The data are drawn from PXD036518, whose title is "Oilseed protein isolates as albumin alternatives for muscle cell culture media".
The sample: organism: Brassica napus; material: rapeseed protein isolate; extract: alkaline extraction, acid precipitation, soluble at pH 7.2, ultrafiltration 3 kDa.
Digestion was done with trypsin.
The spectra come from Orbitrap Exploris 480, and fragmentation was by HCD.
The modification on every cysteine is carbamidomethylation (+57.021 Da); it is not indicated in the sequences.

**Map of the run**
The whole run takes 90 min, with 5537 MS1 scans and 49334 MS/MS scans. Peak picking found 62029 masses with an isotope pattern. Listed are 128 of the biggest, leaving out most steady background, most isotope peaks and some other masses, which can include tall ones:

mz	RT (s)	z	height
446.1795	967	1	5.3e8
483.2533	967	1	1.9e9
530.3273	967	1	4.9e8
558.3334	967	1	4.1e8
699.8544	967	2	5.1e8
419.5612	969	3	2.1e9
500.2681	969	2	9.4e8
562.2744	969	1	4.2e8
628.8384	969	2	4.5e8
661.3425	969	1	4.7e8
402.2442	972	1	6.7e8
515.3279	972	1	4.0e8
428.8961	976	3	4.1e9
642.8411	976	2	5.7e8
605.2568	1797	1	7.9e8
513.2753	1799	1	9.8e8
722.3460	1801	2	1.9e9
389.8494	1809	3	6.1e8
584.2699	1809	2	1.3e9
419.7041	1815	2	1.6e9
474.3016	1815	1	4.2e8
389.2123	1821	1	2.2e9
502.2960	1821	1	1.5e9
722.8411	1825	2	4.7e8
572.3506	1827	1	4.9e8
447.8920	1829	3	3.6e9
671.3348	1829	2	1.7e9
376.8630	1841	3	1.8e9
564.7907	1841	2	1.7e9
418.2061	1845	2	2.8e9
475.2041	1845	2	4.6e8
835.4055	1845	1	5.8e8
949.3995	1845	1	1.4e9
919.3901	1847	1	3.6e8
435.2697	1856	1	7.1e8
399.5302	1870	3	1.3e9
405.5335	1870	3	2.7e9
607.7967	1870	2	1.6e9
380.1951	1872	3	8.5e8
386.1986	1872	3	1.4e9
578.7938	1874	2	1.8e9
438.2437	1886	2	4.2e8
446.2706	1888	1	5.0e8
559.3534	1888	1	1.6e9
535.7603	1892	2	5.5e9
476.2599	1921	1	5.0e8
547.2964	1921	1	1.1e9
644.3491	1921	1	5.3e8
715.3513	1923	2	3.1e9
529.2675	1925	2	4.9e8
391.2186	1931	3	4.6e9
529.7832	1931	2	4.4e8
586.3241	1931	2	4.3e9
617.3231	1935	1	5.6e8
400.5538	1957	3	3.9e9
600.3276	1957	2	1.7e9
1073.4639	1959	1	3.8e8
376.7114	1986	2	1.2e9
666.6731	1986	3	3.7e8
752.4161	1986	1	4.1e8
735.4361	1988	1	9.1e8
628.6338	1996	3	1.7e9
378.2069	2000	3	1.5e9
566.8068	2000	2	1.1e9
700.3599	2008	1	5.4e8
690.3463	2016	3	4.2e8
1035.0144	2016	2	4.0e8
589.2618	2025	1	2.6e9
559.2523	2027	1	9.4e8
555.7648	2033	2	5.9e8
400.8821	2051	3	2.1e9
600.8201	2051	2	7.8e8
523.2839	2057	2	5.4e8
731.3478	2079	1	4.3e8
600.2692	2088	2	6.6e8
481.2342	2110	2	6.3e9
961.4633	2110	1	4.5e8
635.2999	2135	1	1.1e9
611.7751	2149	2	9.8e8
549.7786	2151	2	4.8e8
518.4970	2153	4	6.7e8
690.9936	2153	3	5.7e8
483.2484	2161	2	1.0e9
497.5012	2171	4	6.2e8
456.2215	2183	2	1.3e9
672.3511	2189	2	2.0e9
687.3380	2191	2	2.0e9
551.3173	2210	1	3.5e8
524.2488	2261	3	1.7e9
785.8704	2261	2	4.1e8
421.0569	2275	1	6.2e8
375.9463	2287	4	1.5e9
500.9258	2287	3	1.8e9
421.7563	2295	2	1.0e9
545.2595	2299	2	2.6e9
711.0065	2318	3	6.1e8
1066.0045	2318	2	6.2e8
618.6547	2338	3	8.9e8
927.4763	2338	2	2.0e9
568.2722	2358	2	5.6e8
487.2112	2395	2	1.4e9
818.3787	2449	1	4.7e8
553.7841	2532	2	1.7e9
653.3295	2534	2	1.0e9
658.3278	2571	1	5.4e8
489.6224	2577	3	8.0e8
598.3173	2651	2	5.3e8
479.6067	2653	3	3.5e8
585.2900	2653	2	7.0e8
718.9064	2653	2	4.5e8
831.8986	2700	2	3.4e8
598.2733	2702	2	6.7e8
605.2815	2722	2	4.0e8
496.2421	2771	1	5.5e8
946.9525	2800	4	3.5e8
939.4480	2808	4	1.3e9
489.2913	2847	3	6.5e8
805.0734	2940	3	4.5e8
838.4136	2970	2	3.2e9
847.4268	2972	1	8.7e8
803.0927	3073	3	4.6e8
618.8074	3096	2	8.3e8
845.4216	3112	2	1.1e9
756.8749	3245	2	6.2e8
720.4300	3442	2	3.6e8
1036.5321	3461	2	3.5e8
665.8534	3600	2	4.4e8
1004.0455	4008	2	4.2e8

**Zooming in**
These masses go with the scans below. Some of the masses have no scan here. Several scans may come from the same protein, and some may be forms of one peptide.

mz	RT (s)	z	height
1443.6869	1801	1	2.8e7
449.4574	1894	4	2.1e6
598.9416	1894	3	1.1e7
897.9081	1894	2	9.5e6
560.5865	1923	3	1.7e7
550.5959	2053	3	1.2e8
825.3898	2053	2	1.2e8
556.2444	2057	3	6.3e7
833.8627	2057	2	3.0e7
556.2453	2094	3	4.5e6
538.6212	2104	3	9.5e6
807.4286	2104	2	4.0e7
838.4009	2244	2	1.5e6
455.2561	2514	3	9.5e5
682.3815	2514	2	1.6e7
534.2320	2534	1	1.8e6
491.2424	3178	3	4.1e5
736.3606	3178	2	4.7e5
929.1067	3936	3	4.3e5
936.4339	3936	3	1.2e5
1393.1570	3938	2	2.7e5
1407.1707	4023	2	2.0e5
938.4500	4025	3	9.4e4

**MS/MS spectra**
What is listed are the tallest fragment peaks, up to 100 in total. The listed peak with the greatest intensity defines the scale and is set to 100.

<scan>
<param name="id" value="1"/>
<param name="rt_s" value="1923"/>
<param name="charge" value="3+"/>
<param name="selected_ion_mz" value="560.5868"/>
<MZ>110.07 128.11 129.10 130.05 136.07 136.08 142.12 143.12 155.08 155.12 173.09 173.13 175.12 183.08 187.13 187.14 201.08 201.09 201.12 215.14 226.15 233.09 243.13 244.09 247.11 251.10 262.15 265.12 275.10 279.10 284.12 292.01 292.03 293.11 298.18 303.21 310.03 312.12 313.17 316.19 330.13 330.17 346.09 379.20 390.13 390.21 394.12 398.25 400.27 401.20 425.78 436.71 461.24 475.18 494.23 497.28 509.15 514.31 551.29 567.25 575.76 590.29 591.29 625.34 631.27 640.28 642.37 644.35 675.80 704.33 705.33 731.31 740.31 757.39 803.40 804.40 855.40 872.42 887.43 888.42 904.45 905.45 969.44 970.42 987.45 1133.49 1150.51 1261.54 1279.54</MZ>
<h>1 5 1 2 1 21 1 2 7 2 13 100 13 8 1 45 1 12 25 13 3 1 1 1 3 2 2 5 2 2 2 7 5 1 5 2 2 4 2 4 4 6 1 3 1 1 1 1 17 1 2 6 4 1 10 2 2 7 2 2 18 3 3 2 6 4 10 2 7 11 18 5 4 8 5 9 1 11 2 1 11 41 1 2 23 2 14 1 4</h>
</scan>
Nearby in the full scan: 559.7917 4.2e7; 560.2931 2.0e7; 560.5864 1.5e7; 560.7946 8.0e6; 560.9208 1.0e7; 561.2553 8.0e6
Identified fragments:
* 173.13 = a2
* 201.12 = b2
* 987.45 = y8
* 136.08 = Y immonium
* 575.76 = y9^2+
* 400.27 = y3
* 1150.51 = y9
* 173.09 = int. EA-CO
* 175.12 = y1
* 201.09 = int. EA
* 872.42 = y7
* 642.37 = y5
* 494.23 = y8^2+
* 183.08 = int. EA-H2O
* 757.39 = y6
* 514.31 = y4
* 675.80 = y11^2+
* 436.71 = y7^2+
* 330.17 = b3
* 631.27 = y10-H2O^2+
* 731.31 = y12-H2O^2+
* 265.12 = int. EY-CO
* 330.13 = int. EAE
* 640.28 = y10^2+
* 312.12 = int. EAE-H2O
* 1279.54 = y10
* 379.20 = y6^2+
* 226.15 = int. PK
* 625.34 = y5-NH3
* 279.10 = int. YD
* 970.42 = y8-NH3
* 497.28 = y4-NH3
* 275.10 = int. EY-H2O
* 567.25 = y9-NH3^2+
* 1133.49 = y9-NH3
* 313.17 = y5-NH3^2+
* 509.15 = int. YDDD
* 251.10 = int. YD-CO
* 303.21 = y2
* 1261.54 = y10-H2O
* 244.09 = int. DQ
* 243.13 = int. IE
* 346.09 = int. DDD
* 855.40 = y7-NH3
* 969.44 = y8-H2O
* 401.20 = b4
* 293.11 = int. EY
* 394.12 = int. YDD
ID: SIEAEYDDDQNPKR
Certainty: firm
From: a variant or close relative of Jacalin-type lectin domain-containing protein (HID58_002894, A0ABQ8ENJ6)
Probably co-isolated: TITVNEAQSR [z=2] - b2 215.14, y2 262.15, b3 316.19, y3 390.21, y4 461.24, y5 590.29, y6 704.33, y7 803.40, y8 904.45

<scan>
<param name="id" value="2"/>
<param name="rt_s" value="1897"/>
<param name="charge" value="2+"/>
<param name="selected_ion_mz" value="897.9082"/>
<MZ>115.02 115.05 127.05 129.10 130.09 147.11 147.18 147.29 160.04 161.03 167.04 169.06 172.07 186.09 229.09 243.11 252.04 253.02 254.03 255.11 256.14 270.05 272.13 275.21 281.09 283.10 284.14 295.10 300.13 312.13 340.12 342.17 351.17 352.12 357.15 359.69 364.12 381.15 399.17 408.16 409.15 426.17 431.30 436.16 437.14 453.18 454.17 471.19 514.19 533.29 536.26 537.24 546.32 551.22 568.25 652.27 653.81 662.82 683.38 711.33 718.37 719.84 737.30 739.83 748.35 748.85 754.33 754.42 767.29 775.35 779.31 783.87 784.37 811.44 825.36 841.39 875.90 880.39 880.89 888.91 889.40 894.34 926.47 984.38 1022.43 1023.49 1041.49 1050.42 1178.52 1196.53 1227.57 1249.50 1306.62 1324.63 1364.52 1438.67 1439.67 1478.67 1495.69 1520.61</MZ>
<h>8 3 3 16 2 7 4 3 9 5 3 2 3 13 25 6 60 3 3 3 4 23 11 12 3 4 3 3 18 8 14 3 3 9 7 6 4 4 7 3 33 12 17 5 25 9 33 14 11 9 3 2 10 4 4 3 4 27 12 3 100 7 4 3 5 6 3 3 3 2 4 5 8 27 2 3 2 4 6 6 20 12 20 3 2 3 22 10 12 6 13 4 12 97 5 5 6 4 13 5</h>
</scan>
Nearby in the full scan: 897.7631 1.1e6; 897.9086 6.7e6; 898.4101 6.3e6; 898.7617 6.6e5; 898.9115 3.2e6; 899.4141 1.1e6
Identified fragments:
* 1324.63 = y12
* 454.17 = b6-NH3
* 811.44 = y8
* 662.82 = y12^2+
* 229.09 = b3
* 1041.49 = y10
* 889.40 = precursor-NH3^2+
* 926.47 = y9
* 300.13 = b4
* 431.30 = y4
* 129.10 = y1-H2O
* 471.19 = b6
* 340.12 = b5-NH3
* 186.09 = int. NA
* 1227.57 = y11
* 1495.69 = y14
* 683.38 = y6
* 275.21 = y2
* 1306.62 = y12-H2O
* 272.13 = a4
* 514.19 = int. PWDD
* 546.32 = y5
* 453.18 = b6-H2O
* 784.37 = y15^2+ 13C
* 357.15 = b5
* 147.11 = y1
* 719.84 = y13^2+
* 399.17 = int. PWD
* 888.91 = precursor-H2O^2+
* 748.85 = y14^2+ 13C
* 243.11 = int. GNA
* 1439.67 = y13 13C
* 748.35 = y14^2+
* 783.87 = y15^2+
* 1520.61 = b16
* 1438.67 = y13
* 1364.52 = b14
* 551.22 = b7-NH3
* 283.10 = b4-NH3
* 653.81 = y12-H2O^2+
* 568.25 = b7
* 381.15 = int. DGAH
* 1249.50 = b13
* 737.30 = b8-NH3
* 256.14 = int. PW-CO
* 1478.67 = y14-NH3
* 284.14 = int. PW
* 754.42 = y7
* 711.33 = y13-NH3^2+
* 754.33 = b8
* 1023.49 = y10-H2O
* 172.07 = int. GN
* 984.38 = b10
* 115.05 = b2
* 739.83 = y14-NH3^2+
* 775.35 = y15-NH3^2+
* 130.09 = y1-NH3
ID: GGNAGNPWDDGAHDGVKK
Certainty: firm
From: a variant or close relative of Jacalin-type lectin domain-containing protein (HID58_002894, A0ABQ8ENJ6)

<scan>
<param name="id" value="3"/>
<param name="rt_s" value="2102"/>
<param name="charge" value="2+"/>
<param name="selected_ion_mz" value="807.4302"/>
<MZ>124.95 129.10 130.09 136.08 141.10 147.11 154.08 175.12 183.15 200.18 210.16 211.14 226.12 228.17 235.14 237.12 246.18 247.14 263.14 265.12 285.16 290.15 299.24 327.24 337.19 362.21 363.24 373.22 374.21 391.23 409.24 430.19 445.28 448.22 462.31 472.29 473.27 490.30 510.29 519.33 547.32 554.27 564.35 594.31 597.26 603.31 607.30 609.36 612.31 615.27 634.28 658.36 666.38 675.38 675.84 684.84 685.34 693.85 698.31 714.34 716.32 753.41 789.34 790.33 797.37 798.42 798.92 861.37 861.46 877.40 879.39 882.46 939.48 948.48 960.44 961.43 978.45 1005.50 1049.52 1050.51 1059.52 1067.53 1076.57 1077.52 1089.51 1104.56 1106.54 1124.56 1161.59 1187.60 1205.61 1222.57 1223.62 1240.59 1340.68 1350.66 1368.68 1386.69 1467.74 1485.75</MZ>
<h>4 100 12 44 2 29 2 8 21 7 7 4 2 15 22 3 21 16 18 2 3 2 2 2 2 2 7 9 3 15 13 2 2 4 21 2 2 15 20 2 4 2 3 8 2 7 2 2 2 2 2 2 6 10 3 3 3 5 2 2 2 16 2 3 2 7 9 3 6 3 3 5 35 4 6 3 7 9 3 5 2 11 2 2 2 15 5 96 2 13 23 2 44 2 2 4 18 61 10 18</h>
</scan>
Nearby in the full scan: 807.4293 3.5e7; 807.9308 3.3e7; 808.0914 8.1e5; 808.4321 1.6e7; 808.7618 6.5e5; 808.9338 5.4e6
Identified fragments:
* 129.10 = y1-H2O
* 1124.56 = y11
* 1386.69 = y13
* 136.08 = Y immonium
* 1223.62 = y12
* 939.48 = y9
* 147.11 = y1
* 1205.61 = b12
* 235.14 = int. VY-CO
* 246.18 = y2
* 462.31 = a4
* 510.29 = y4
* 263.14 = int. VY
* 1485.75 = y14
* 1368.68 = b13
* 753.41 = y7
* 490.30 = b4
* 391.23 = b3
* 1104.56 = b11
* 228.17 = b2
* 1187.60 = b12-H2O
* 409.24 = y3
* 130.09 = y1-NH3
* 1067.53 = y10
* 1467.74 = b14
* 675.38 = b6
* 798.92 = precursor-NH3^2+
* 373.22 = b3-H2O
* 1005.50 = b10
* 594.31 = b12-H2O^2+
* 363.24 = a3
* 210.16 = b2-H2O
* 798.42 = precursor-H2O^2+
* 603.31 = b12^2+
* 200.18 = a2
* 666.38 = y6
* 1050.51 = y10-NH3
* 693.85 = y13^2+
* 882.46 = y8
* 1106.54 = y11-H2O
* 1350.66 = b13-H2O
* 948.48 = b9
* 547.32 = b5
* 448.22 = int. YVGQ
* 211.14 = b2-NH3
* 237.12 = int. TY-CO
* 374.21 = b3-NH3
* 685.34 = y13-NH3^2+
* 285.16 = int. VGQ
* 684.84 = b13^2+
* 675.84 = b13-H2O^2+
* 1049.52 = y10-H2O
* 609.36 = y5
* 1340.68 = a13
* 658.36 = b6-NH3
* 265.12 = int. TY
* 519.33 = a5
* 612.31 = y12^2+
* 362.21 = int. VYV
* 1076.57 = a11
* 473.27 = b4-NH3
* 472.29 = b4-H2O
* 554.27 = y11-NH3^2+
ID: KVYVGQGESGVTYVK
Certainty: firm
From: a variant or close relative of Jacalin-type lectin domain-containing protein (HID58_002894, A0ABQ8ENJ6)

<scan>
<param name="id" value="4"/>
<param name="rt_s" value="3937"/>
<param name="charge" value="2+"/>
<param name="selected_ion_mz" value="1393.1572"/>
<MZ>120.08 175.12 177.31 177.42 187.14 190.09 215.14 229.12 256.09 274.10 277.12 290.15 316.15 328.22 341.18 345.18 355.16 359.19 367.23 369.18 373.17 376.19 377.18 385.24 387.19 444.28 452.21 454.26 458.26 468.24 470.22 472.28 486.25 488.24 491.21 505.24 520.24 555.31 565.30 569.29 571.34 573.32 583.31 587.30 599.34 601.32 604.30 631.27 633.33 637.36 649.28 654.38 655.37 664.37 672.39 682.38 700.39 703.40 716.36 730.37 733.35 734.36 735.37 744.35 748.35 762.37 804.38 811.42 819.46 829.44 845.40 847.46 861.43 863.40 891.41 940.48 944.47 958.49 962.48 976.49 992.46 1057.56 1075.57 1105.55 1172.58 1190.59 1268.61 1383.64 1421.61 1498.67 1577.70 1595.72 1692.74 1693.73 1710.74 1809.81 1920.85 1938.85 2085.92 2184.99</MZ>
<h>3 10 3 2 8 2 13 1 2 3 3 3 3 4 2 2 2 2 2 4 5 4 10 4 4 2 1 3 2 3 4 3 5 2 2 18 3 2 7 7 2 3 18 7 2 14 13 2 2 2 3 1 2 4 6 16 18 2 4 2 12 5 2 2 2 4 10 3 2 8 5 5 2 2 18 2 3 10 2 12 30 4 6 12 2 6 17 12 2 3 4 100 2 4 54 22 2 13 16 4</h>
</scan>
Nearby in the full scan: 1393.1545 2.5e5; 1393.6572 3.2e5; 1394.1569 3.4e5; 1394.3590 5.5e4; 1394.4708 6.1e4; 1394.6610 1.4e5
Identified fragments:
* 1595.72 = y14
* 1710.74 = y15
* 992.46 = y9
* 1809.81 = y16
* 891.41 = y8
* 505.24 = y4
* 583.31 = b6-H2O
* 700.39 = b7
* 1268.61 = y11
* 682.38 = b7-H2O
* 2085.92 = y18
* 601.32 = b6
* 1938.85 = y17
* 604.30 = y5
* 215.14 = b2
* 733.35 = y6
* 1383.64 = y12
* 1105.55 = y10
* 976.49 = b9
* 804.38 = y7
* 377.18 = y3
* 175.12 = y1
* 958.49 = b9-H2O
* 187.14 = a2
* 829.44 = b8-H2O
* 672.39 = a7
* 1075.57 = b10
* 1190.59 = b11
* 847.46 = b8
* 373.17 = int. GSEV
* 387.19 = int. LGSE
* 2184.99 = y19
* 328.22 = b3
* 1057.56 = b10-H2O
* 385.24 = b4
* 1577.70 = y14-H2O
* 1693.73 = y15-NH3
* 376.19 = int. EVF
* 316.15 = int. SEV
* 454.26 = b5-H2O
* 573.32 = a6
* 277.12 = int. FE
* 1498.67 = y13
* 290.15 = y2
* 120.08 = F immonium
* 274.10 = int. GSE
* 472.28 = b5
* 1692.74 = y15-H2O
* 1920.85 = y17-H2O
* 491.21 = int. FEVD
* 256.09 = int. GSE-H2O
* 819.46 = a8
* 1172.58 = b11-H2O
* 367.23 = b4-H2O
* 444.28 = a5
* 229.12 = int. EV
ID: TLLGSEVFEVDPDDYITSAEVQSDR
Certainty: firm
From: a variant or close relative of Jacalin-type lectin domain-containing protein (HID58_002894, A0ABQ8ENJ6)

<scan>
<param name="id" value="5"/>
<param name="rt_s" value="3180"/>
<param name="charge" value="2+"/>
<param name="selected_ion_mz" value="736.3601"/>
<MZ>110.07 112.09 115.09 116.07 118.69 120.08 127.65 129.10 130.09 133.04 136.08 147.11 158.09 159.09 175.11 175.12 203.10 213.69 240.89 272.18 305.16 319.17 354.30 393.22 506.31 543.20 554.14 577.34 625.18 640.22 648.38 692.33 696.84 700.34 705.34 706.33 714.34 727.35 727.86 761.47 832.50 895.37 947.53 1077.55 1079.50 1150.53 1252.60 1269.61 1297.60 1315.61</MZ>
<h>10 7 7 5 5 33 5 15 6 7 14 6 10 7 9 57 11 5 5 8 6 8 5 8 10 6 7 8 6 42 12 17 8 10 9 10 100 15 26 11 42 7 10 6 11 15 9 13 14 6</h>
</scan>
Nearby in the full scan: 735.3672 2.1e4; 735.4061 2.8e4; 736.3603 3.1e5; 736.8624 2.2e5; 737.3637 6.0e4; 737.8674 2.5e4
Identified fragments:
* 175.12 = y1
* 640.22 = b6
* 832.50 = y8
* 120.08 = F immonium
* 727.86 = precursor-H2O^2+ 13C
* 727.35 = precursor-H2O^2+
* 1150.53 = b12
* 1297.60 = b13
* 1269.61 = y12
* 648.38 = y6
* 1079.50 = b11
* 203.10 = b2
* 761.47 = y7
* 506.31 = y4
* 947.53 = y9
* 158.09 = y1-NH3
* 1252.60 = y12-NH3
* 175.11 = a2
* 393.22 = y3
* 577.34 = y5
* 895.37 = b9
* 112.09 = R-NH3 immonium
* 305.16 = y2-NH3
ID: TTGNEDAIAALAFR + a sodium ion in place of a proton (+21.982 Da) (site open)
Certainty: good
From: a variant or close relative of Jacalin-type lectin domain-containing protein (HID58_002894, A0ABQ8ENJ6)

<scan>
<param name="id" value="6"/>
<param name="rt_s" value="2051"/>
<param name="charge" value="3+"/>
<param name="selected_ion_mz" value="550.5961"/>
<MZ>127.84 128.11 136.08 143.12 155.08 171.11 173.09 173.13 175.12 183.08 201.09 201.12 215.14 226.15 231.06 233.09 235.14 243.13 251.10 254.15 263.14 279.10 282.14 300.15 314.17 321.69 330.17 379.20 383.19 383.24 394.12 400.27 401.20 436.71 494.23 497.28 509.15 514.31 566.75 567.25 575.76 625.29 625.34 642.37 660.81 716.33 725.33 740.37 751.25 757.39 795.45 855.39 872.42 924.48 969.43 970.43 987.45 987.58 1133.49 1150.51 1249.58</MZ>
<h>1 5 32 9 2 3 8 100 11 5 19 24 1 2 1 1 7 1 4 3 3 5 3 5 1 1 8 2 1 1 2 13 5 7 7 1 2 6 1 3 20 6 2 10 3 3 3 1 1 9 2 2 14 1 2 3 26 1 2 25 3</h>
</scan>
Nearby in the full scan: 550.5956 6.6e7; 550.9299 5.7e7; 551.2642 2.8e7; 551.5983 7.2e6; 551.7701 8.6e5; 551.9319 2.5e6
Identified fragments:
* 173.13 = a2
* 136.08 = Y immonium
* 987.45 = y8
* 1150.51 = y9
* 201.12 = b2
* 575.76 = y9^2+
* 201.09 = int. EA
* 872.42 = y7
* 400.27 = y3
* 175.12 = y1
* 642.37 = y5
* 143.12 = int. AV-CO
* 757.39 = y6
* 173.09 = int. EA-CO
* 330.17 = b3
* 494.23 = y8^2+
* 235.14 = int. VY-CO
* 436.71 = y7^2+
* 514.31 = y4
* 625.29 = y10^2+
* 183.08 = int. EA-H2O
* 279.10 = int. YD
* 401.20 = b4
* 300.15 = int. EAV
* 251.10 = int. YD-CO
* 171.11 = int. AV
* 970.43 = y8-NH3
* 716.33 = y12-H2O^2+
* 660.81 = y11^2+
* 567.25 = y9-NH3^2+
* 263.14 = int. VY
* 1249.58 = y10
* 282.14 = int. EAV-H2O
* 725.33 = y12^2+
* 379.20 = y6^2+
* 226.15 = int. PK
* 394.12 = int. YDD
* 1133.49 = y9-NH3
* 509.15 = int. YDDD
* 625.34 = y5-NH3
* 969.43 = y8-H2O
* 855.39 = y7-NH3
* 497.28 = y4-NH3
* 566.75 = y9-H2O^2+
* 740.37 = y6-NH3
* 243.13 = int. IE
* 231.06 = int. DD
* 383.24 = y3-NH3
* 215.14 = int. IE-CO
* 321.69 = y5^2+
* 314.17 = int. IEA
* 383.19 = b4-H2O
ID: SIEAVYDDDQNPKR
Certainty: firm
From: a variant or close relative of Jacalin-type lectin domain-containing protein (HID58_002894, A0ABQ8ENJ6)

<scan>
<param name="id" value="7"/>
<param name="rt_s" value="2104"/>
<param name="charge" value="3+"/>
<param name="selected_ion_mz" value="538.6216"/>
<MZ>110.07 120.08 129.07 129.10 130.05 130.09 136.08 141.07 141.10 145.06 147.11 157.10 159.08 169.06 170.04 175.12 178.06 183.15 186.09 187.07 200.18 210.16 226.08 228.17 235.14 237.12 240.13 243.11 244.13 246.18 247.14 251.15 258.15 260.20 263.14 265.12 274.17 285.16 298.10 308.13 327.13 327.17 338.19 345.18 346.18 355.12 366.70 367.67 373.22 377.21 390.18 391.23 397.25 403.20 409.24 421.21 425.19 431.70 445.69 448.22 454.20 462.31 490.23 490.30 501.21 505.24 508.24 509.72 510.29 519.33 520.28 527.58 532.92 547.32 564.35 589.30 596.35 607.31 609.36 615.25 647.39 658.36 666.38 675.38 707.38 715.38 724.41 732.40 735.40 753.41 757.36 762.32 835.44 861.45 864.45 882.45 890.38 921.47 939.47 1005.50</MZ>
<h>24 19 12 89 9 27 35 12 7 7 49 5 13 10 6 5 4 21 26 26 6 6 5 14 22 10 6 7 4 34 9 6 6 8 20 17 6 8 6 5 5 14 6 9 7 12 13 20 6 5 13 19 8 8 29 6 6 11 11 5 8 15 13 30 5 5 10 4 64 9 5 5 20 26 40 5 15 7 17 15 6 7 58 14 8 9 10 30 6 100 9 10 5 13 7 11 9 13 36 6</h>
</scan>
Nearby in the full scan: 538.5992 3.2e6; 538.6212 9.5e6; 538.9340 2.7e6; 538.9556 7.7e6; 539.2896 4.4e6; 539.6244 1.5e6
Same neutral mass as scan 3, at another charge and at about the same time. The peaks in common include scan 3's y2, y3, y4, y5, y6, y7, y8 and y9.
Identified fragments:
* 753.41 = y7
* 129.10 = y1-H2O
* 510.29 = y4
* 666.38 = y6
* 147.11 = y1
* 939.47 = y9
* 136.08 = Y immonium
* 246.18 = y2
* 490.30 = b4
* 732.40 = b7
* 409.24 = y3
* 130.09 = y1-NH3
* 547.32 = b5
* 187.07 = int. GE
* 186.09 = int. GQ
* 235.14 = int. VY-CO
* 263.14 = int. VY
* 391.23 = b3
* 265.12 = int. TY
* 609.36 = y5
* 462.31 = a4
* 228.17 = b2
* 675.38 = b6
* 861.45 = b8
* 921.47 = y9-H2O
* 159.08 = int. GE-CO
* 366.70 = b7^2+
* 882.45 = y8
* 237.12 = int. TY-CO
* 169.06 = int. GE-H2O
* 519.33 = a5
* 345.18 = int. SGVT
* 715.38 = b7-NH3
* 285.16 = int. VGQ
* 145.06 = int. SG
* 243.11 = int. GQG
* 658.36 = b6-NH3
* 864.45 = y8-H2O
* 338.19 = b6^2+
* 258.15 = int. GVT
* 200.18 = a2
* 210.16 = b2-H2O
* 1005.50 = b10
* 647.39 = a6
* 735.40 = y7-H2O
* 240.13 = int. GVT-H2O
* 274.17 = b5^2+
* 373.22 = b3-H2O
* 421.21 = int. GVTY
* 377.21 = y7^2+
* 157.10 = int. VG
* 448.22 = int. YVGQ
* 244.13 = int. SGV
ID: KVYVGQGESGVTYVK
Certainty: firm
From: a variant or close relative of Jacalin-type lectin domain-containing protein (HID58_002894, A0ABQ8ENJ6)

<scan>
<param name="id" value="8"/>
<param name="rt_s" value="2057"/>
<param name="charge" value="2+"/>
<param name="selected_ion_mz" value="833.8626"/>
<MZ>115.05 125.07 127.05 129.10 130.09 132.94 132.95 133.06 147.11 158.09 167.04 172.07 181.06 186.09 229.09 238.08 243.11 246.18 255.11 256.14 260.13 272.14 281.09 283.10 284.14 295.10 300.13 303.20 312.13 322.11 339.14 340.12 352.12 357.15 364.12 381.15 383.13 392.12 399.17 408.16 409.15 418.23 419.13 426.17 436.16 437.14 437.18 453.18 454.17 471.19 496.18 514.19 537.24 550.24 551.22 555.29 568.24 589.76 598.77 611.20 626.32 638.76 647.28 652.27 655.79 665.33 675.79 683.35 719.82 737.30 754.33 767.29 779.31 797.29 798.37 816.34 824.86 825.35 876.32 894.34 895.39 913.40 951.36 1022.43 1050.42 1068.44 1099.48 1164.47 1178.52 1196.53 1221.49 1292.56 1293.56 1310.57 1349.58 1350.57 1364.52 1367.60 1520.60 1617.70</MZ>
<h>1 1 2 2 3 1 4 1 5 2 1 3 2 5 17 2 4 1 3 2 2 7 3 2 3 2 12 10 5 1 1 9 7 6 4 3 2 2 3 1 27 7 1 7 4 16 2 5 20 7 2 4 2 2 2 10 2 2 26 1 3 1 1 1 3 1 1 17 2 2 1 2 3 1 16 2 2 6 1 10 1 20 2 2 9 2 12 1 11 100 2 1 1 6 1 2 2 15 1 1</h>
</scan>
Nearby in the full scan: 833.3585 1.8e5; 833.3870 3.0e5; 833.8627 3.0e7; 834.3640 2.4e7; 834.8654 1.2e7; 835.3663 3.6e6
Compared with scan 2, this peptide measures about 128.09 Da lighter. The peaks in common include scan 2's b4, b5, b6, b7, b8, b14, b16 and y1. Moved by the same mass: that scan's y4 to 303.20 (y3 here), y5 to 418.23 (y4 here), y6 to 555.29 (y5 here), y7 to 626.32 (y6 here), y8 to 683.35 (y7 here).
Identified fragments:
* 1196.53 = y11
* 598.77 = y11^2+
* 913.40 = y9
* 454.17 = b6-NH3
* 683.35 = y7
* 229.09 = b3
* 798.37 = y8
* 1367.60 = y13
* 1099.48 = y10
* 300.13 = b4
* 1178.52 = y11-H2O
* 555.29 = y5
* 303.20 = y3
* 340.12 = b5-NH3
* 272.14 = a4
* 471.19 = b6
* 418.23 = y4
* 357.15 = b5
* 1310.57 = y12
* 825.35 = precursor-NH3^2+
* 186.09 = int. NA
* 453.18 = b6-H2O
* 147.11 = y1
* 514.19 = int. PWDD
* 243.11 = int. GNA
* 284.14 = int. PW
* 655.79 = y12^2+
* 172.07 = int. GN
* 399.17 = int. PWD
* 381.15 = int. DGAH
* 626.32 = y6
* 130.09 = y1-NH3
* 589.76 = y11-H2O^2+
* 550.24 = y10^2+
* 256.14 = int. PW-CO
* 737.30 = b8-NH3
* 551.22 = b7-NH3
* 1350.57 = y13-NH3
* 158.09 = int. NA-CO
* 824.86 = precursor-H2O^2+
* 129.10 = y1-H2O
* 283.10 = b4-NH3
* 719.82 = y14^2+
* 1364.52 = b14
* 568.24 = b7
* 1349.58 = y13-H2O
* 1293.56 = y12-NH3
* 895.39 = y9-H2O
* 115.05 = b2
* 1520.60 = b16
* 754.33 = b8
* 1292.56 = y12-H2O
* 339.14 = b5-H2O
* 246.18 = y2
* 675.79 = y13-NH3^2+
* 647.28 = y12-NH3^2+
* 665.33 = y7-H2O
ID: GGNAGNPWDDGAHDGVK
Certainty: firm
From: a variant or close relative of Jacalin-type lectin domain-containing protein (HID58_002894, A0ABQ8ENJ6)

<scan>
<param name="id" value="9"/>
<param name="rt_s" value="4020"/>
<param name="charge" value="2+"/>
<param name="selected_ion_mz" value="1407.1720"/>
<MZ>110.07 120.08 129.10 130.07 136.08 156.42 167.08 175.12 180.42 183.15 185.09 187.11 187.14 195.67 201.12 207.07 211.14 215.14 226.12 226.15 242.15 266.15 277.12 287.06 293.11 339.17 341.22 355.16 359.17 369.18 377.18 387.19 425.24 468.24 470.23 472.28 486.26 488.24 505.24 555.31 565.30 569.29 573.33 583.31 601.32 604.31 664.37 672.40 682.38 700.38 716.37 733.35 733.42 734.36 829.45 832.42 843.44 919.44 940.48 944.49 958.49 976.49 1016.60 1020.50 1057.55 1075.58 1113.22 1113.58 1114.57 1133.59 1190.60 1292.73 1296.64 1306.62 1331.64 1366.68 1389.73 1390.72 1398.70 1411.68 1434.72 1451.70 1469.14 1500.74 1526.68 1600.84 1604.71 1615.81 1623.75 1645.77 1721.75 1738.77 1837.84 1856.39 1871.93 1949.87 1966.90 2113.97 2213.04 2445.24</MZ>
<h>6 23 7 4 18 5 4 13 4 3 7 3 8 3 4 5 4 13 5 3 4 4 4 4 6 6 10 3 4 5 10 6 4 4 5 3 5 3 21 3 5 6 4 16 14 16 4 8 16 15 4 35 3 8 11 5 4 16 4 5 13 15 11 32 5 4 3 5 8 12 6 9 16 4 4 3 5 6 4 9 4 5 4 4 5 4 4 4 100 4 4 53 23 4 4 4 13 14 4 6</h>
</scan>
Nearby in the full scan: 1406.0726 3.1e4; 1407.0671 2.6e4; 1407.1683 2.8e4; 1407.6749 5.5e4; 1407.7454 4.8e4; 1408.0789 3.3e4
Identified fragments:
* 1623.75 = y14
* 1738.77 = y15
* 733.35 = y6
* 1020.50 = y9
* 1837.84 = y16
* 120.08 = F immonium
* 505.24 = y4
* 136.08 = Y immonium
* 583.31 = b6-H2O
* 682.38 = b7-H2O
* 604.31 = y5
* 1296.64 = y11
* 919.44 = y8
* 700.38 = b7
* 976.49 = b9
* 601.32 = b6
* 2113.97 = y18
* 215.14 = b2
* 958.49 = b9-H2O
* 1966.90 = y17
* 175.12 = y1
* 1133.59 = y10
* 829.45 = b8-H2O
* 377.18 = y3
* 1411.68 = y12
* 672.40 = a7
* 187.14 = a2
* 387.19 = int. LGSE
* 1190.60 = b11
* 832.42 = y7
* 1526.68 = y13
* 1057.55 = b10-H2O
* 2213.04 = y19
* 277.12 = int. FE
* 359.17 = y3-H2O
* 1721.75 = y15-NH3
* 1075.58 = b10
* 1949.87 = y17-NH3
* 573.33 = a6
* 187.11 = int. SV
* 472.28 = b5
ID: TLLGSEVFEVDPDDYITSVEVQSDR
Certainty: firm
From: a variant or close relative of Jacalin-type lectin domain-containing protein (HID58_002894, A0ABQ8ENJ6)

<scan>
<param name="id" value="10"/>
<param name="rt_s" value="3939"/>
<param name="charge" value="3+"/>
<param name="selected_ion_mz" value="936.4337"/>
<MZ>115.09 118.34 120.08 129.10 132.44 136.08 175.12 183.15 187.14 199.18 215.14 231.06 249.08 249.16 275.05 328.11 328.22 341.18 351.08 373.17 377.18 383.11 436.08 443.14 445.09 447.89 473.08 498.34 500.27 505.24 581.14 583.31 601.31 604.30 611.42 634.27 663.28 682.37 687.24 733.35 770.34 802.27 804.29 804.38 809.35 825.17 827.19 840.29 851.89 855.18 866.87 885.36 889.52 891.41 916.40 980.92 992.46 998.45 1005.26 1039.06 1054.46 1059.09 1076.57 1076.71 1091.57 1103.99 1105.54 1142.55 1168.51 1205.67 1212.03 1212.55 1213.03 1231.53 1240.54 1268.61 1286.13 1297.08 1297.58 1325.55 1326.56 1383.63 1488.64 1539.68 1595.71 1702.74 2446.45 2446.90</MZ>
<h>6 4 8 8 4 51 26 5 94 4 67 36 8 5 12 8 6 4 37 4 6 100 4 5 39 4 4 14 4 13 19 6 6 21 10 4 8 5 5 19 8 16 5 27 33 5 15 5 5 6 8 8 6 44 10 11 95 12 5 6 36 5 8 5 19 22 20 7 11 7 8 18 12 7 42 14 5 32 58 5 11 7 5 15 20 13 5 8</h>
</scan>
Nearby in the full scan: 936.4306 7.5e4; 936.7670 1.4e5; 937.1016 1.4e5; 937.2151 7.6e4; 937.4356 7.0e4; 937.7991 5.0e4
Compared with scan 4, the neutral mass is about 21.98 Da heavier. Shared peaks include scan 4's y6, y7, y8, y9, y10, y11, y12 and y14.
Identified fragments:
* 992.46 = y9
* 187.14 = a2
* 215.14 = b2
* 1297.58 = y23^2+ 13C
* 136.08 = Y immonium
* 891.41 = y8
* 1240.54 = y22^2+
* 1054.46 = y18^2+
* 1297.08 = y23^2+
* 804.38 = y7
* 175.12 = y1
* 1103.99 = y19^2+
* 604.30 = y5
* 1595.71 = y14
* 1105.54 = y10
* 733.35 = y6
* 1539.68 = b14
* 1268.61 = y11
* 505.24 = y4
* 1702.74 = b15
* 1168.51 = y20^2+
* 980.92 = y17^2+
* 916.40 = y16^2+
* 1212.03 = y21^2+
* 328.11 = int. PDD
* 120.08 = F immonium
* 866.87 = y15^2+
* 1383.63 = y12
* 1231.53 = y22-H2O^2+
* 583.31 = b6-H2O
* 377.18 = y3
* 328.22 = b3
* 601.31 = b6
* 682.37 = b7-H2O
* 373.17 = int. GSEV
ID: TLLGSEVFEVDPDDYITSAEVQSDR and a sodium ion in place of a proton (+21.982 Da), position not fixed by the fragments
Certainty: good
From: a variant or close relative of Jacalin-type lectin domain-containing protein (HID58_002894, A0ABQ8ENJ6)

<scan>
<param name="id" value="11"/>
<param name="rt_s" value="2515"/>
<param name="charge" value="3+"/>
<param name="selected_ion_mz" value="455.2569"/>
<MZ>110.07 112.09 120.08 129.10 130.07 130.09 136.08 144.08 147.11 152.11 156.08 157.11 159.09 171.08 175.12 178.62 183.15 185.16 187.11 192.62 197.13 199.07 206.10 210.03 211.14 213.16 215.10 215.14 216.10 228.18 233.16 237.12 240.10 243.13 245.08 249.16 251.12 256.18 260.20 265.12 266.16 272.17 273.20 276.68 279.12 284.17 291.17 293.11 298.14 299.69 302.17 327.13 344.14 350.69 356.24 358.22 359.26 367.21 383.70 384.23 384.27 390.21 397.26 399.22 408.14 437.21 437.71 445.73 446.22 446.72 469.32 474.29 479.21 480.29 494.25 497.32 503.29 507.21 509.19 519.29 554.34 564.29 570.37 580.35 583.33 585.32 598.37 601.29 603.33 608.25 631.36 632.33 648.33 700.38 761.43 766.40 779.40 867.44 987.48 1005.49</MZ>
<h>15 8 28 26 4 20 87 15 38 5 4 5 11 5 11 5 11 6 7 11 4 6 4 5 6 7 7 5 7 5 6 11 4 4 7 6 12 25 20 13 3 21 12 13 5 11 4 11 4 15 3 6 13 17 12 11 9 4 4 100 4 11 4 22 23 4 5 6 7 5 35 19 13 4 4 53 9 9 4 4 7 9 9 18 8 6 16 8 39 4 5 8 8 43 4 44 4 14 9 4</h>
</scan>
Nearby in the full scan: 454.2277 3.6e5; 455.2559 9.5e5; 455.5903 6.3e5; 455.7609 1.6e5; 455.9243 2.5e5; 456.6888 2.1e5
Identified fragments:
* 384.23 = b3
* 136.08 = Y immonium
* 497.32 = b4
* 766.40 = y6
* 603.33 = y5
* 147.11 = y1
* 469.32 = a4
* 120.08 = b2-NH3^2+
* 129.10 = y1-H2O
* 256.18 = b2
* 408.14 = int. YED
* 260.20 = y2
* 130.09 = y1-NH3
* 474.29 = y4
* 580.35 = b5-H2O
* 598.37 = b5
* 299.69 = b5^2+
* 867.44 = y7
* 265.12 = int. TY
* 344.14 = int. EDV
* 356.24 = a3
* 293.11 = int. YE
* 192.62 = b3^2+
* 237.12 = int. TY-CO
* 359.26 = y3
* 570.37 = a5
* 987.48 = b8-H2O
* 507.21 = int. YEDV
* 112.09 = R-NH3 immonium
* 245.08 = int. ED
* 215.10 = int. DV
* 187.11 = int. DV-CO
* 213.16 = int. VI
* 185.16 = int. VI-CO
* 249.16 = b4^2+
* 585.32 = y5-H2O
* 228.18 = a2
* 215.14 = int. LT
* 367.21 = b3-NH3
* 509.19 = int. TYED
* 197.13 = int. LT-H2O
* 480.29 = b4-NH3
* 761.43 = b6
* 383.70 = y6^2+
* 1005.49 = b8
* 291.17 = b5-NH3^2+
* 494.25 = b8-H2O^2+
* 302.17 = y5^2+
ID: RVQLTYEDVIK
Certainty: firm
From: a variant or close relative of Jacalin-type lectin domain-containing protein (HID58_002894, A0ABQ8ENJ6)

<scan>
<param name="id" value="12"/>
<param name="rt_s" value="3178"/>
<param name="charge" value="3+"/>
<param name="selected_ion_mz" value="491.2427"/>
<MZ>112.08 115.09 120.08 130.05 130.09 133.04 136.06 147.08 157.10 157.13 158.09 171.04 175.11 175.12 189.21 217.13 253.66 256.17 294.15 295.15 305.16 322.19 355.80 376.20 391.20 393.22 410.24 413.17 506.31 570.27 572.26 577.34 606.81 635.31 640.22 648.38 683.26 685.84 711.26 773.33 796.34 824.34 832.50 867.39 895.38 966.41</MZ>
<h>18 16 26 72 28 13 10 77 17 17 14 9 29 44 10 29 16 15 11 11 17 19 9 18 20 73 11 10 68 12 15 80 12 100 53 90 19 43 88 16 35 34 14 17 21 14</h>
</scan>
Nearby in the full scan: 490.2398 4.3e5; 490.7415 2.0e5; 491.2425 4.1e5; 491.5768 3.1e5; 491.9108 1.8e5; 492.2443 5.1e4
Same neutral mass as scan 5, at another charge and at about the same time. Shared peaks include that scan's b6, b9, y1, y3, y4, y5, y6 and y8.
Identified fragments:
* 635.31 = y12^2+
* 648.38 = y6
* 711.26 = b7
* 577.34 = y5
* 393.22 = y3
* 506.31 = y4
* 640.22 = b6
* 175.12 = y1
* 685.84 = y13^2+
* 796.34 = a8
* 824.34 = b8
* 175.11 = a2
* 120.08 = F immonium
* 895.38 = b9
* 683.26 = a7
* 322.19 = y2
* 376.20 = y3-NH3
* 305.16 = y2-NH3
* 253.66 = y4^2+
* 256.17 = int. AIA
* 966.41 = b10
* 832.50 = y8
* 158.09 = y1-NH3
ID: TTGNEDAIAALAFR plus a sodium ion in place of a proton (+21.982 Da), site not determined
Certainty: good
From: a variant or close relative of Jacalin-type lectin domain-containing protein (HID58_002894, A0ABQ8ENJ6)

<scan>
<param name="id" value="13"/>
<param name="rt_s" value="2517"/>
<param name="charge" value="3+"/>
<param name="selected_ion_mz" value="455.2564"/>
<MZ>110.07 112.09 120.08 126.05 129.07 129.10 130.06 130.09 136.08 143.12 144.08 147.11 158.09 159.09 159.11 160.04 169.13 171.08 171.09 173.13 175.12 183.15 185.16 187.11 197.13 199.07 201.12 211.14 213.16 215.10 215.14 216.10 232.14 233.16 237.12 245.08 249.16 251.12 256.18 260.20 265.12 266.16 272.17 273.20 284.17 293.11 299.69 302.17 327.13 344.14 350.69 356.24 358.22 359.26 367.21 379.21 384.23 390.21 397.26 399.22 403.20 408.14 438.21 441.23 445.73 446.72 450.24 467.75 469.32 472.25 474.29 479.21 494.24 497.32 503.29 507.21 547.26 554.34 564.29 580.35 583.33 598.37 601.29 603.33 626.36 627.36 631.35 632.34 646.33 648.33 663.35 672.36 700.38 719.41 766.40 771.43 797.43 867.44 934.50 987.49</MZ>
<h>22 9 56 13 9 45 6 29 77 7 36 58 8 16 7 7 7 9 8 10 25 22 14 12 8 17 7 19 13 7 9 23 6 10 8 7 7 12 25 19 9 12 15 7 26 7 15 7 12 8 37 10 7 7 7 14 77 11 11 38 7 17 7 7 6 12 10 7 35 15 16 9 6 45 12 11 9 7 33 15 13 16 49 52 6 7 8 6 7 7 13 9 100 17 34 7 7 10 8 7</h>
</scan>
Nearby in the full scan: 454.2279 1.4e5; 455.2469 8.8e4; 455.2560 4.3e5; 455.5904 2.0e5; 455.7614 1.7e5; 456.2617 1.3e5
Same precursor as scan 11 and at about the same time. Recurring here: scan 11's y1, y2, y3, y4, y5, y5^2+, y6 and y7.
Identified fragments:
* 136.08 = Y immonium
* 384.23 = b3
* 147.11 = y1
* 120.08 = b2-NH3^2+
* 603.33 = y5
* 129.10 = y1-H2O
* 497.32 = b4
* 469.32 = a4
* 766.40 = y6
* 130.09 = y1-NH3
* 256.18 = b2
* 260.20 = y2
* 408.14 = int. YED
* 474.29 = y4
* 598.37 = b5
* 580.35 = b5-H2O
* 299.69 = b5^2+
* 507.21 = int. YEDV
* 867.44 = y7
* 356.24 = a3
* 112.09 = R-NH3 immonium
* 344.14 = int. EDV
* 302.17 = y5^2+
* 987.49 = b8-H2O
* 359.26 = y3
* 367.21 = b3-NH3
* 249.16 = b4^2+
* 494.24 = b8-H2O^2+
ID: RVQLTYEDVIK
Certainty: firm
From: a variant or close relative of Jacalin-type lectin domain-containing protein (HID58_002894, A0ABQ8ENJ6)

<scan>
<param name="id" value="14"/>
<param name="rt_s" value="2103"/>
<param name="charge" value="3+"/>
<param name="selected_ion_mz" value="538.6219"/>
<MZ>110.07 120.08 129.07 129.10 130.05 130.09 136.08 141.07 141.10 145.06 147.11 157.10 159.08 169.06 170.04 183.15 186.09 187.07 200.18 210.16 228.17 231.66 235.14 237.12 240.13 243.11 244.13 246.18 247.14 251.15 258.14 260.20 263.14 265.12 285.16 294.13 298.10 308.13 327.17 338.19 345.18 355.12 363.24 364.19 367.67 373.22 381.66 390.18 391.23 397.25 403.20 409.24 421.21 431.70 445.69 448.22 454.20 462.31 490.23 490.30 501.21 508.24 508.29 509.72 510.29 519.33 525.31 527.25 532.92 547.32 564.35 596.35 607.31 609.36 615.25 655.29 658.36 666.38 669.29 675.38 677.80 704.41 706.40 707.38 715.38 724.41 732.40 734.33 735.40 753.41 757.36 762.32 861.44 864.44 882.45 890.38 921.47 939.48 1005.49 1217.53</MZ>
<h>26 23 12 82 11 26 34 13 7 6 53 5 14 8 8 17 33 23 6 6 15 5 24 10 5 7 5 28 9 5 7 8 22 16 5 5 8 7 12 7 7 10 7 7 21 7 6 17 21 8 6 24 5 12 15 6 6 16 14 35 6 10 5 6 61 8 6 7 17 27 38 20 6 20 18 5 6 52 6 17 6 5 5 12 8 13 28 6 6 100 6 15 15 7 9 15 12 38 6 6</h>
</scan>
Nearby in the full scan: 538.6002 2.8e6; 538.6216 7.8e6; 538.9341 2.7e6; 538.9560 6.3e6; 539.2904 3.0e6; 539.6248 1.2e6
Same precursor as scan 7 and at about the same time. The peaks in common include that scan's y2, y3, y4, y5, y6, y7, y8 and y9.
Identified fragments:
* 753.41 = y7
* 129.10 = y1-H2O
* 510.29 = y4
* 147.11 = y1
* 666.38 = y6
* 939.48 = y9
* 490.30 = b4
* 136.08 = Y immonium
* 186.09 = int. GQ
* 732.40 = b7
* 246.18 = y2
* 547.32 = b5
* 130.09 = y1-NH3
* 409.24 = y3
* 235.14 = int. VY-CO
* 187.07 = int. GE
* 263.14 = int. VY
* 391.23 = b3
* 609.36 = y5
* 675.38 = b6
* 462.31 = a4
* 265.12 = int. TY
* 228.17 = b2
* 861.44 = b8
* 159.08 = int. GE-CO
* 921.47 = y9-H2O
* 237.12 = int. TY-CO
* 882.45 = y8
* 715.38 = b7-NH3
* 169.06 = int. GE-H2O
* 519.33 = a5
* 364.19 = int. VTY
* 243.11 = int. GQG
* 258.14 = int. GVT
* 338.19 = b6^2+
* 345.18 = int. SGVT
* 363.24 = a3
* 864.44 = y8-H2O
* 373.22 = b3-H2O
* 145.06 = int. SG
* 658.36 = b6-NH3
* 200.18 = a2
* 735.40 = y7-H2O
* 1005.49 = b10
* 448.22 = int. YVGQ
* 210.16 = b2-H2O
* 285.16 = int. VGQ
* 240.13 = int. GVT-H2O
* 421.21 = int. GVTY
* 704.41 = a7
* 244.13 = int. SGV
* 157.10 = int. VG
ID: KVYVGQGESGVTYVK
Certainty: firm
From: a variant or close relative of Jacalin-type lectin domain-containing protein (HID58_002894, A0ABQ8ENJ6)

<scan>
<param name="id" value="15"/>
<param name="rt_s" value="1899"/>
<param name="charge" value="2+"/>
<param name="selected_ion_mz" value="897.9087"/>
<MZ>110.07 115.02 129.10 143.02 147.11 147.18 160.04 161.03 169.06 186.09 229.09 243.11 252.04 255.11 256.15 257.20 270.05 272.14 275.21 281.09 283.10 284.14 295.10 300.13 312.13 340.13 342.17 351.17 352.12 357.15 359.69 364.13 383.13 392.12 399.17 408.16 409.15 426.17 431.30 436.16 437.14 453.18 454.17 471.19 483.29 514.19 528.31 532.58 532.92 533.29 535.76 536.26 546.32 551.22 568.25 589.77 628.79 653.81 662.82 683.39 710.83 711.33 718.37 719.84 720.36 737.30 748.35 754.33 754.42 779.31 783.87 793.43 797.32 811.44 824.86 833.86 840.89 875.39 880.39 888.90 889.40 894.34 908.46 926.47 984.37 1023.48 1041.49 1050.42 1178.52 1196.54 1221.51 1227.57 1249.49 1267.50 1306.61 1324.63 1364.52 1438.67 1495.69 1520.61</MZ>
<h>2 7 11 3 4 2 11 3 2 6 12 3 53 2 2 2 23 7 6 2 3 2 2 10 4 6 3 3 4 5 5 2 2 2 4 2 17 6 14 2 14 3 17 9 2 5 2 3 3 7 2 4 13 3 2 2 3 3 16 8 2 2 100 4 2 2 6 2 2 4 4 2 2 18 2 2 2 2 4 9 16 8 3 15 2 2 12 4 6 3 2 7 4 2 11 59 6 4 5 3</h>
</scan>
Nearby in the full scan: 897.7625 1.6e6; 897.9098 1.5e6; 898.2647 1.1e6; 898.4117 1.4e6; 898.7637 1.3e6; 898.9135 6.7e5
The same precursor as scan 2 and at about the same time. Shared peaks include scan 2's y11, y12, y12^2+, y13, y13^2+, y14, y14^2+ and y15^2+.
Identified fragments:
* 1324.63 = y12
* 811.44 = y8
* 454.17 = b6-NH3
* 662.82 = y12^2+
* 889.40 = precursor-NH3^2+
* 926.47 = y9
* 431.30 = y4
* 546.32 = y5
* 1041.49 = y10
* 229.09 = b3
* 129.10 = y1-H2O
* 1306.61 = y12-H2O
* 300.13 = b4
* 471.19 = b6
* 888.90 = precursor-H2O^2+
* 683.39 = y6
* 272.14 = a4
* 1227.57 = y11
* 186.09 = int. NA
* 275.21 = y2
* 340.13 = b5-NH3
* 1364.52 = b14
* 748.35 = y14^2+
* 1495.69 = y14
* 514.19 = int. PWDD
* 357.15 = b5
* 1249.49 = b13
* 399.17 = int. PWD
* 1438.67 = y13
* 719.84 = y13^2+
* 147.11 = y1
* 783.87 = y15^2+
* 453.18 = b6-H2O
* 653.81 = y12-H2O^2+
* 243.11 = int. GNA
* 283.10 = b4-NH3
* 551.22 = b7-NH3
* 1520.61 = b16
* 908.46 = y9-H2O
* 710.83 = y13-H2O^2+
* 754.33 = b8
* 737.30 = b8-NH3
* 568.25 = b7
* 1023.48 = y10-H2O
* 793.43 = y8-H2O
* 824.86 = b17^2+
* 711.33 = y13-NH3^2+
* 110.07 = H immonium
* 257.20 = y2-H2O
* 284.14 = int. PW
* 984.37 = b10
* 528.31 = y5-H2O
* 754.42 = y7
* 840.89 = y16^2+
* 256.15 = int. PW-CO
* 1221.51 = a13
ID: GGNAGNPWDDGAHDGVKK
Certainty: firm
From: a variant or close relative of Jacalin-type lectin domain-containing protein (HID58_002894, A0ABQ8ENJ6)

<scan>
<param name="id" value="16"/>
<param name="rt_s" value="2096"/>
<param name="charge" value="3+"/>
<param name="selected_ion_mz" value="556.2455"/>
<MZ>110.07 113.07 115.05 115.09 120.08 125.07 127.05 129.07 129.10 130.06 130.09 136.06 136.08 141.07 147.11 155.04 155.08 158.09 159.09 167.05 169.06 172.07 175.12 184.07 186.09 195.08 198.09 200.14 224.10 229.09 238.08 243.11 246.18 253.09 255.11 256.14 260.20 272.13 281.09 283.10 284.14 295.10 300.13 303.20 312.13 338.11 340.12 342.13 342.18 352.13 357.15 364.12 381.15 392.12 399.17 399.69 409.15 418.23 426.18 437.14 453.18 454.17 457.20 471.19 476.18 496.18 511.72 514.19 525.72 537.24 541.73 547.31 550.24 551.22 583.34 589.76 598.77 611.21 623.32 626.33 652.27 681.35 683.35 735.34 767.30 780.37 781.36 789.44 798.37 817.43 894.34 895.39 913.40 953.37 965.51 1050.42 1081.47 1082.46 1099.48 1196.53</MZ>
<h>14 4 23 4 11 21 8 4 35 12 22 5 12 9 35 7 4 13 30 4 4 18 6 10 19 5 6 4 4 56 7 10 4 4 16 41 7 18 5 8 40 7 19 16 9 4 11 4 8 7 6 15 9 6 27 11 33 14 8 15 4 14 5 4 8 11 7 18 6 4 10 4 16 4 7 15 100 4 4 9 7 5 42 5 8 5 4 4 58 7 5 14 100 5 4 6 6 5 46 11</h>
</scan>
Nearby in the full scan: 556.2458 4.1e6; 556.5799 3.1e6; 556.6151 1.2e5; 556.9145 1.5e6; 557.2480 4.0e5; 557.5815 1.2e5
Same neutral mass as scan 8, at another charge. Recurring here: that scan's y6, y7, y8, y9, y10, y10^2+, y11 and y11^2+.
Identified fragments:
* 598.77 = y11^2+
* 913.40 = y9
* 798.37 = y8
* 229.09 = b3
* 1099.48 = y10
* 683.35 = y7
* 256.14 = int. PW-CO
* 284.14 = int. PW
* 147.11 = y1
* 129.10 = y1-H2O
* 159.09 = W immonium
* 399.17 = int. PWD
* 115.05 = b2
* 130.09 = y1-NH3
* 300.13 = b4
* 186.09 = int. NA
* 172.07 = int. GN
* 272.13 = a4
* 514.19 = int. PWDD
* 550.24 = y10^2+
* 303.20 = y3
* 589.76 = y11-H2O^2+
* 110.07 = H immonium
* 418.23 = y4
* 454.17 = b6-NH3
* 895.39 = y9-H2O
* 158.09 = int. NA-CO
* 1196.53 = y11
* 340.12 = b5-NH3
* 399.69 = y8^2+
* 541.73 = y10-NH3^2+
* 243.11 = int. GNA
* 381.15 = int. DGAH
* 626.33 = y6
* 283.10 = b4-NH3
* 342.18 = y7^2+
* 357.15 = b5
* 1081.47 = y10-H2O
* 457.20 = y9^2+
* 537.24 = y16^3+
* 453.18 = b6-H2O
* 471.19 = b6
* 129.07 = int. AG
* 551.22 = b7-NH3
* 246.18 = y2
* 253.09 = int. HD
ID: GGNAGNPWDDGAHDGVK
Certainty: firm
From: a variant or close relative of Jacalin-type lectin domain-containing protein (HID58_002894, A0ABQ8ENJ6)

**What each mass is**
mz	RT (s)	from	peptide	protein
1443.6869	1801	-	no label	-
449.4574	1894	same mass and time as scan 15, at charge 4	GGNAGNPWDDGAHDGVKK	a variant or close relative of Jacalin-type lectin domain-containing protein (A0ABQ8ENJ6)
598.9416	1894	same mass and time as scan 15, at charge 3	GGNAGNPWDDGAHDGVKK	a variant or close relative of Jacalin-type lectin domain-containing protein (A0ABQ8ENJ6)
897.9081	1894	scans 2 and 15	GGNAGNPWDDGAHDGVKK	a variant or close relative of Jacalin-type lectin domain-containing protein (A0ABQ8ENJ6)
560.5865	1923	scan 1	SIEAEYDDDQNPKR	a variant or close relative of Jacalin-type lectin domain-containing protein (A0ABQ8ENJ6)
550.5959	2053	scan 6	SIEAVYDDDQNPKR	a variant or close relative of Jacalin-type lectin domain-containing protein (A0ABQ8ENJ6)
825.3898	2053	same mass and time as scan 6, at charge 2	SIEAVYDDDQNPKR	a variant or close relative of Jacalin-type lectin domain-containing protein (A0ABQ8ENJ6)
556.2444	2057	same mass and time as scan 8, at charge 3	GGNAGNPWDDGAHDGVK	a variant or close relative of Jacalin-type lectin domain-containing protein (A0ABQ8ENJ6)
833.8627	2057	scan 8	GGNAGNPWDDGAHDGVK	a variant or close relative of Jacalin-type lectin domain-containing protein (A0ABQ8ENJ6)
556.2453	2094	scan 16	GGNAGNPWDDGAHDGVK	a variant or close relative of Jacalin-type lectin domain-containing protein (A0ABQ8ENJ6)
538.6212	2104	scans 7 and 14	KVYVGQGESGVTYVK	a variant or close relative of Jacalin-type lectin domain-containing protein (A0ABQ8ENJ6)
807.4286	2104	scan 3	KVYVGQGESGVTYVK	a variant or close relative of Jacalin-type lectin domain-containing protein (A0ABQ8ENJ6)
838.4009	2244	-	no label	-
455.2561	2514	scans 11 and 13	RVQLTYEDVIK	a variant or close relative of Jacalin-type lectin domain-containing protein (A0ABQ8ENJ6)
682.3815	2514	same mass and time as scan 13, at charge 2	RVQLTYEDVIK	a variant or close relative of Jacalin-type lectin domain-containing protein (A0ABQ8ENJ6)
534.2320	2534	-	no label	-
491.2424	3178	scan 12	TTGNEDAIAALAFR with a sodium ion in place of a proton (+21.982 Da) (unlocalised)	a variant or close relative of Jacalin-type lectin domain-containing protein (A0ABQ8ENJ6)
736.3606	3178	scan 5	TTGNEDAIAALAFR plus a sodium ion in place of a proton (+21.982 Da), site not determined	a variant or close relative of Jacalin-type lectin domain-containing protein (A0ABQ8ENJ6)
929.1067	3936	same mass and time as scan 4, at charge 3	TLLGSEVFEVDPDDYITSAEVQSDR	a variant or close relative of Jacalin-type lectin domain-containing protein (A0ABQ8ENJ6)
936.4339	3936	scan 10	TLLGSEVFEVDPDDYITSAEVQSDR, carrying a sodium ion in place of a proton (+21.982 Da) at an undetermined site	a variant or close relative of Jacalin-type lectin domain-containing protein (A0ABQ8ENJ6)
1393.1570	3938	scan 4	TLLGSEVFEVDPDDYITSAEVQSDR	a variant or close relative of Jacalin-type lectin domain-containing protein (A0ABQ8ENJ6)
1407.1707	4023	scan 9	TLLGSEVFEVDPDDYITSVEVQSDR	a variant or close relative of Jacalin-type lectin domain-containing protein (A0ABQ8ENJ6)
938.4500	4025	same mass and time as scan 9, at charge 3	TLLGSEVFEVDPDDYITSVEVQSDR	a variant or close relative of Jacalin-type lectin domain-containing protein (A0ABQ8ENJ6)

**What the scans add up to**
- Scans 1, 2, 3, 4, 5, 6, 7, 8, 9, 10, 11, 12, 13, 14, 15 and 16: 9 peptides of Jacalin-type lectin domain-containing protein (HID58_002894, A0ABQ8ENJ6) or of its close relatives.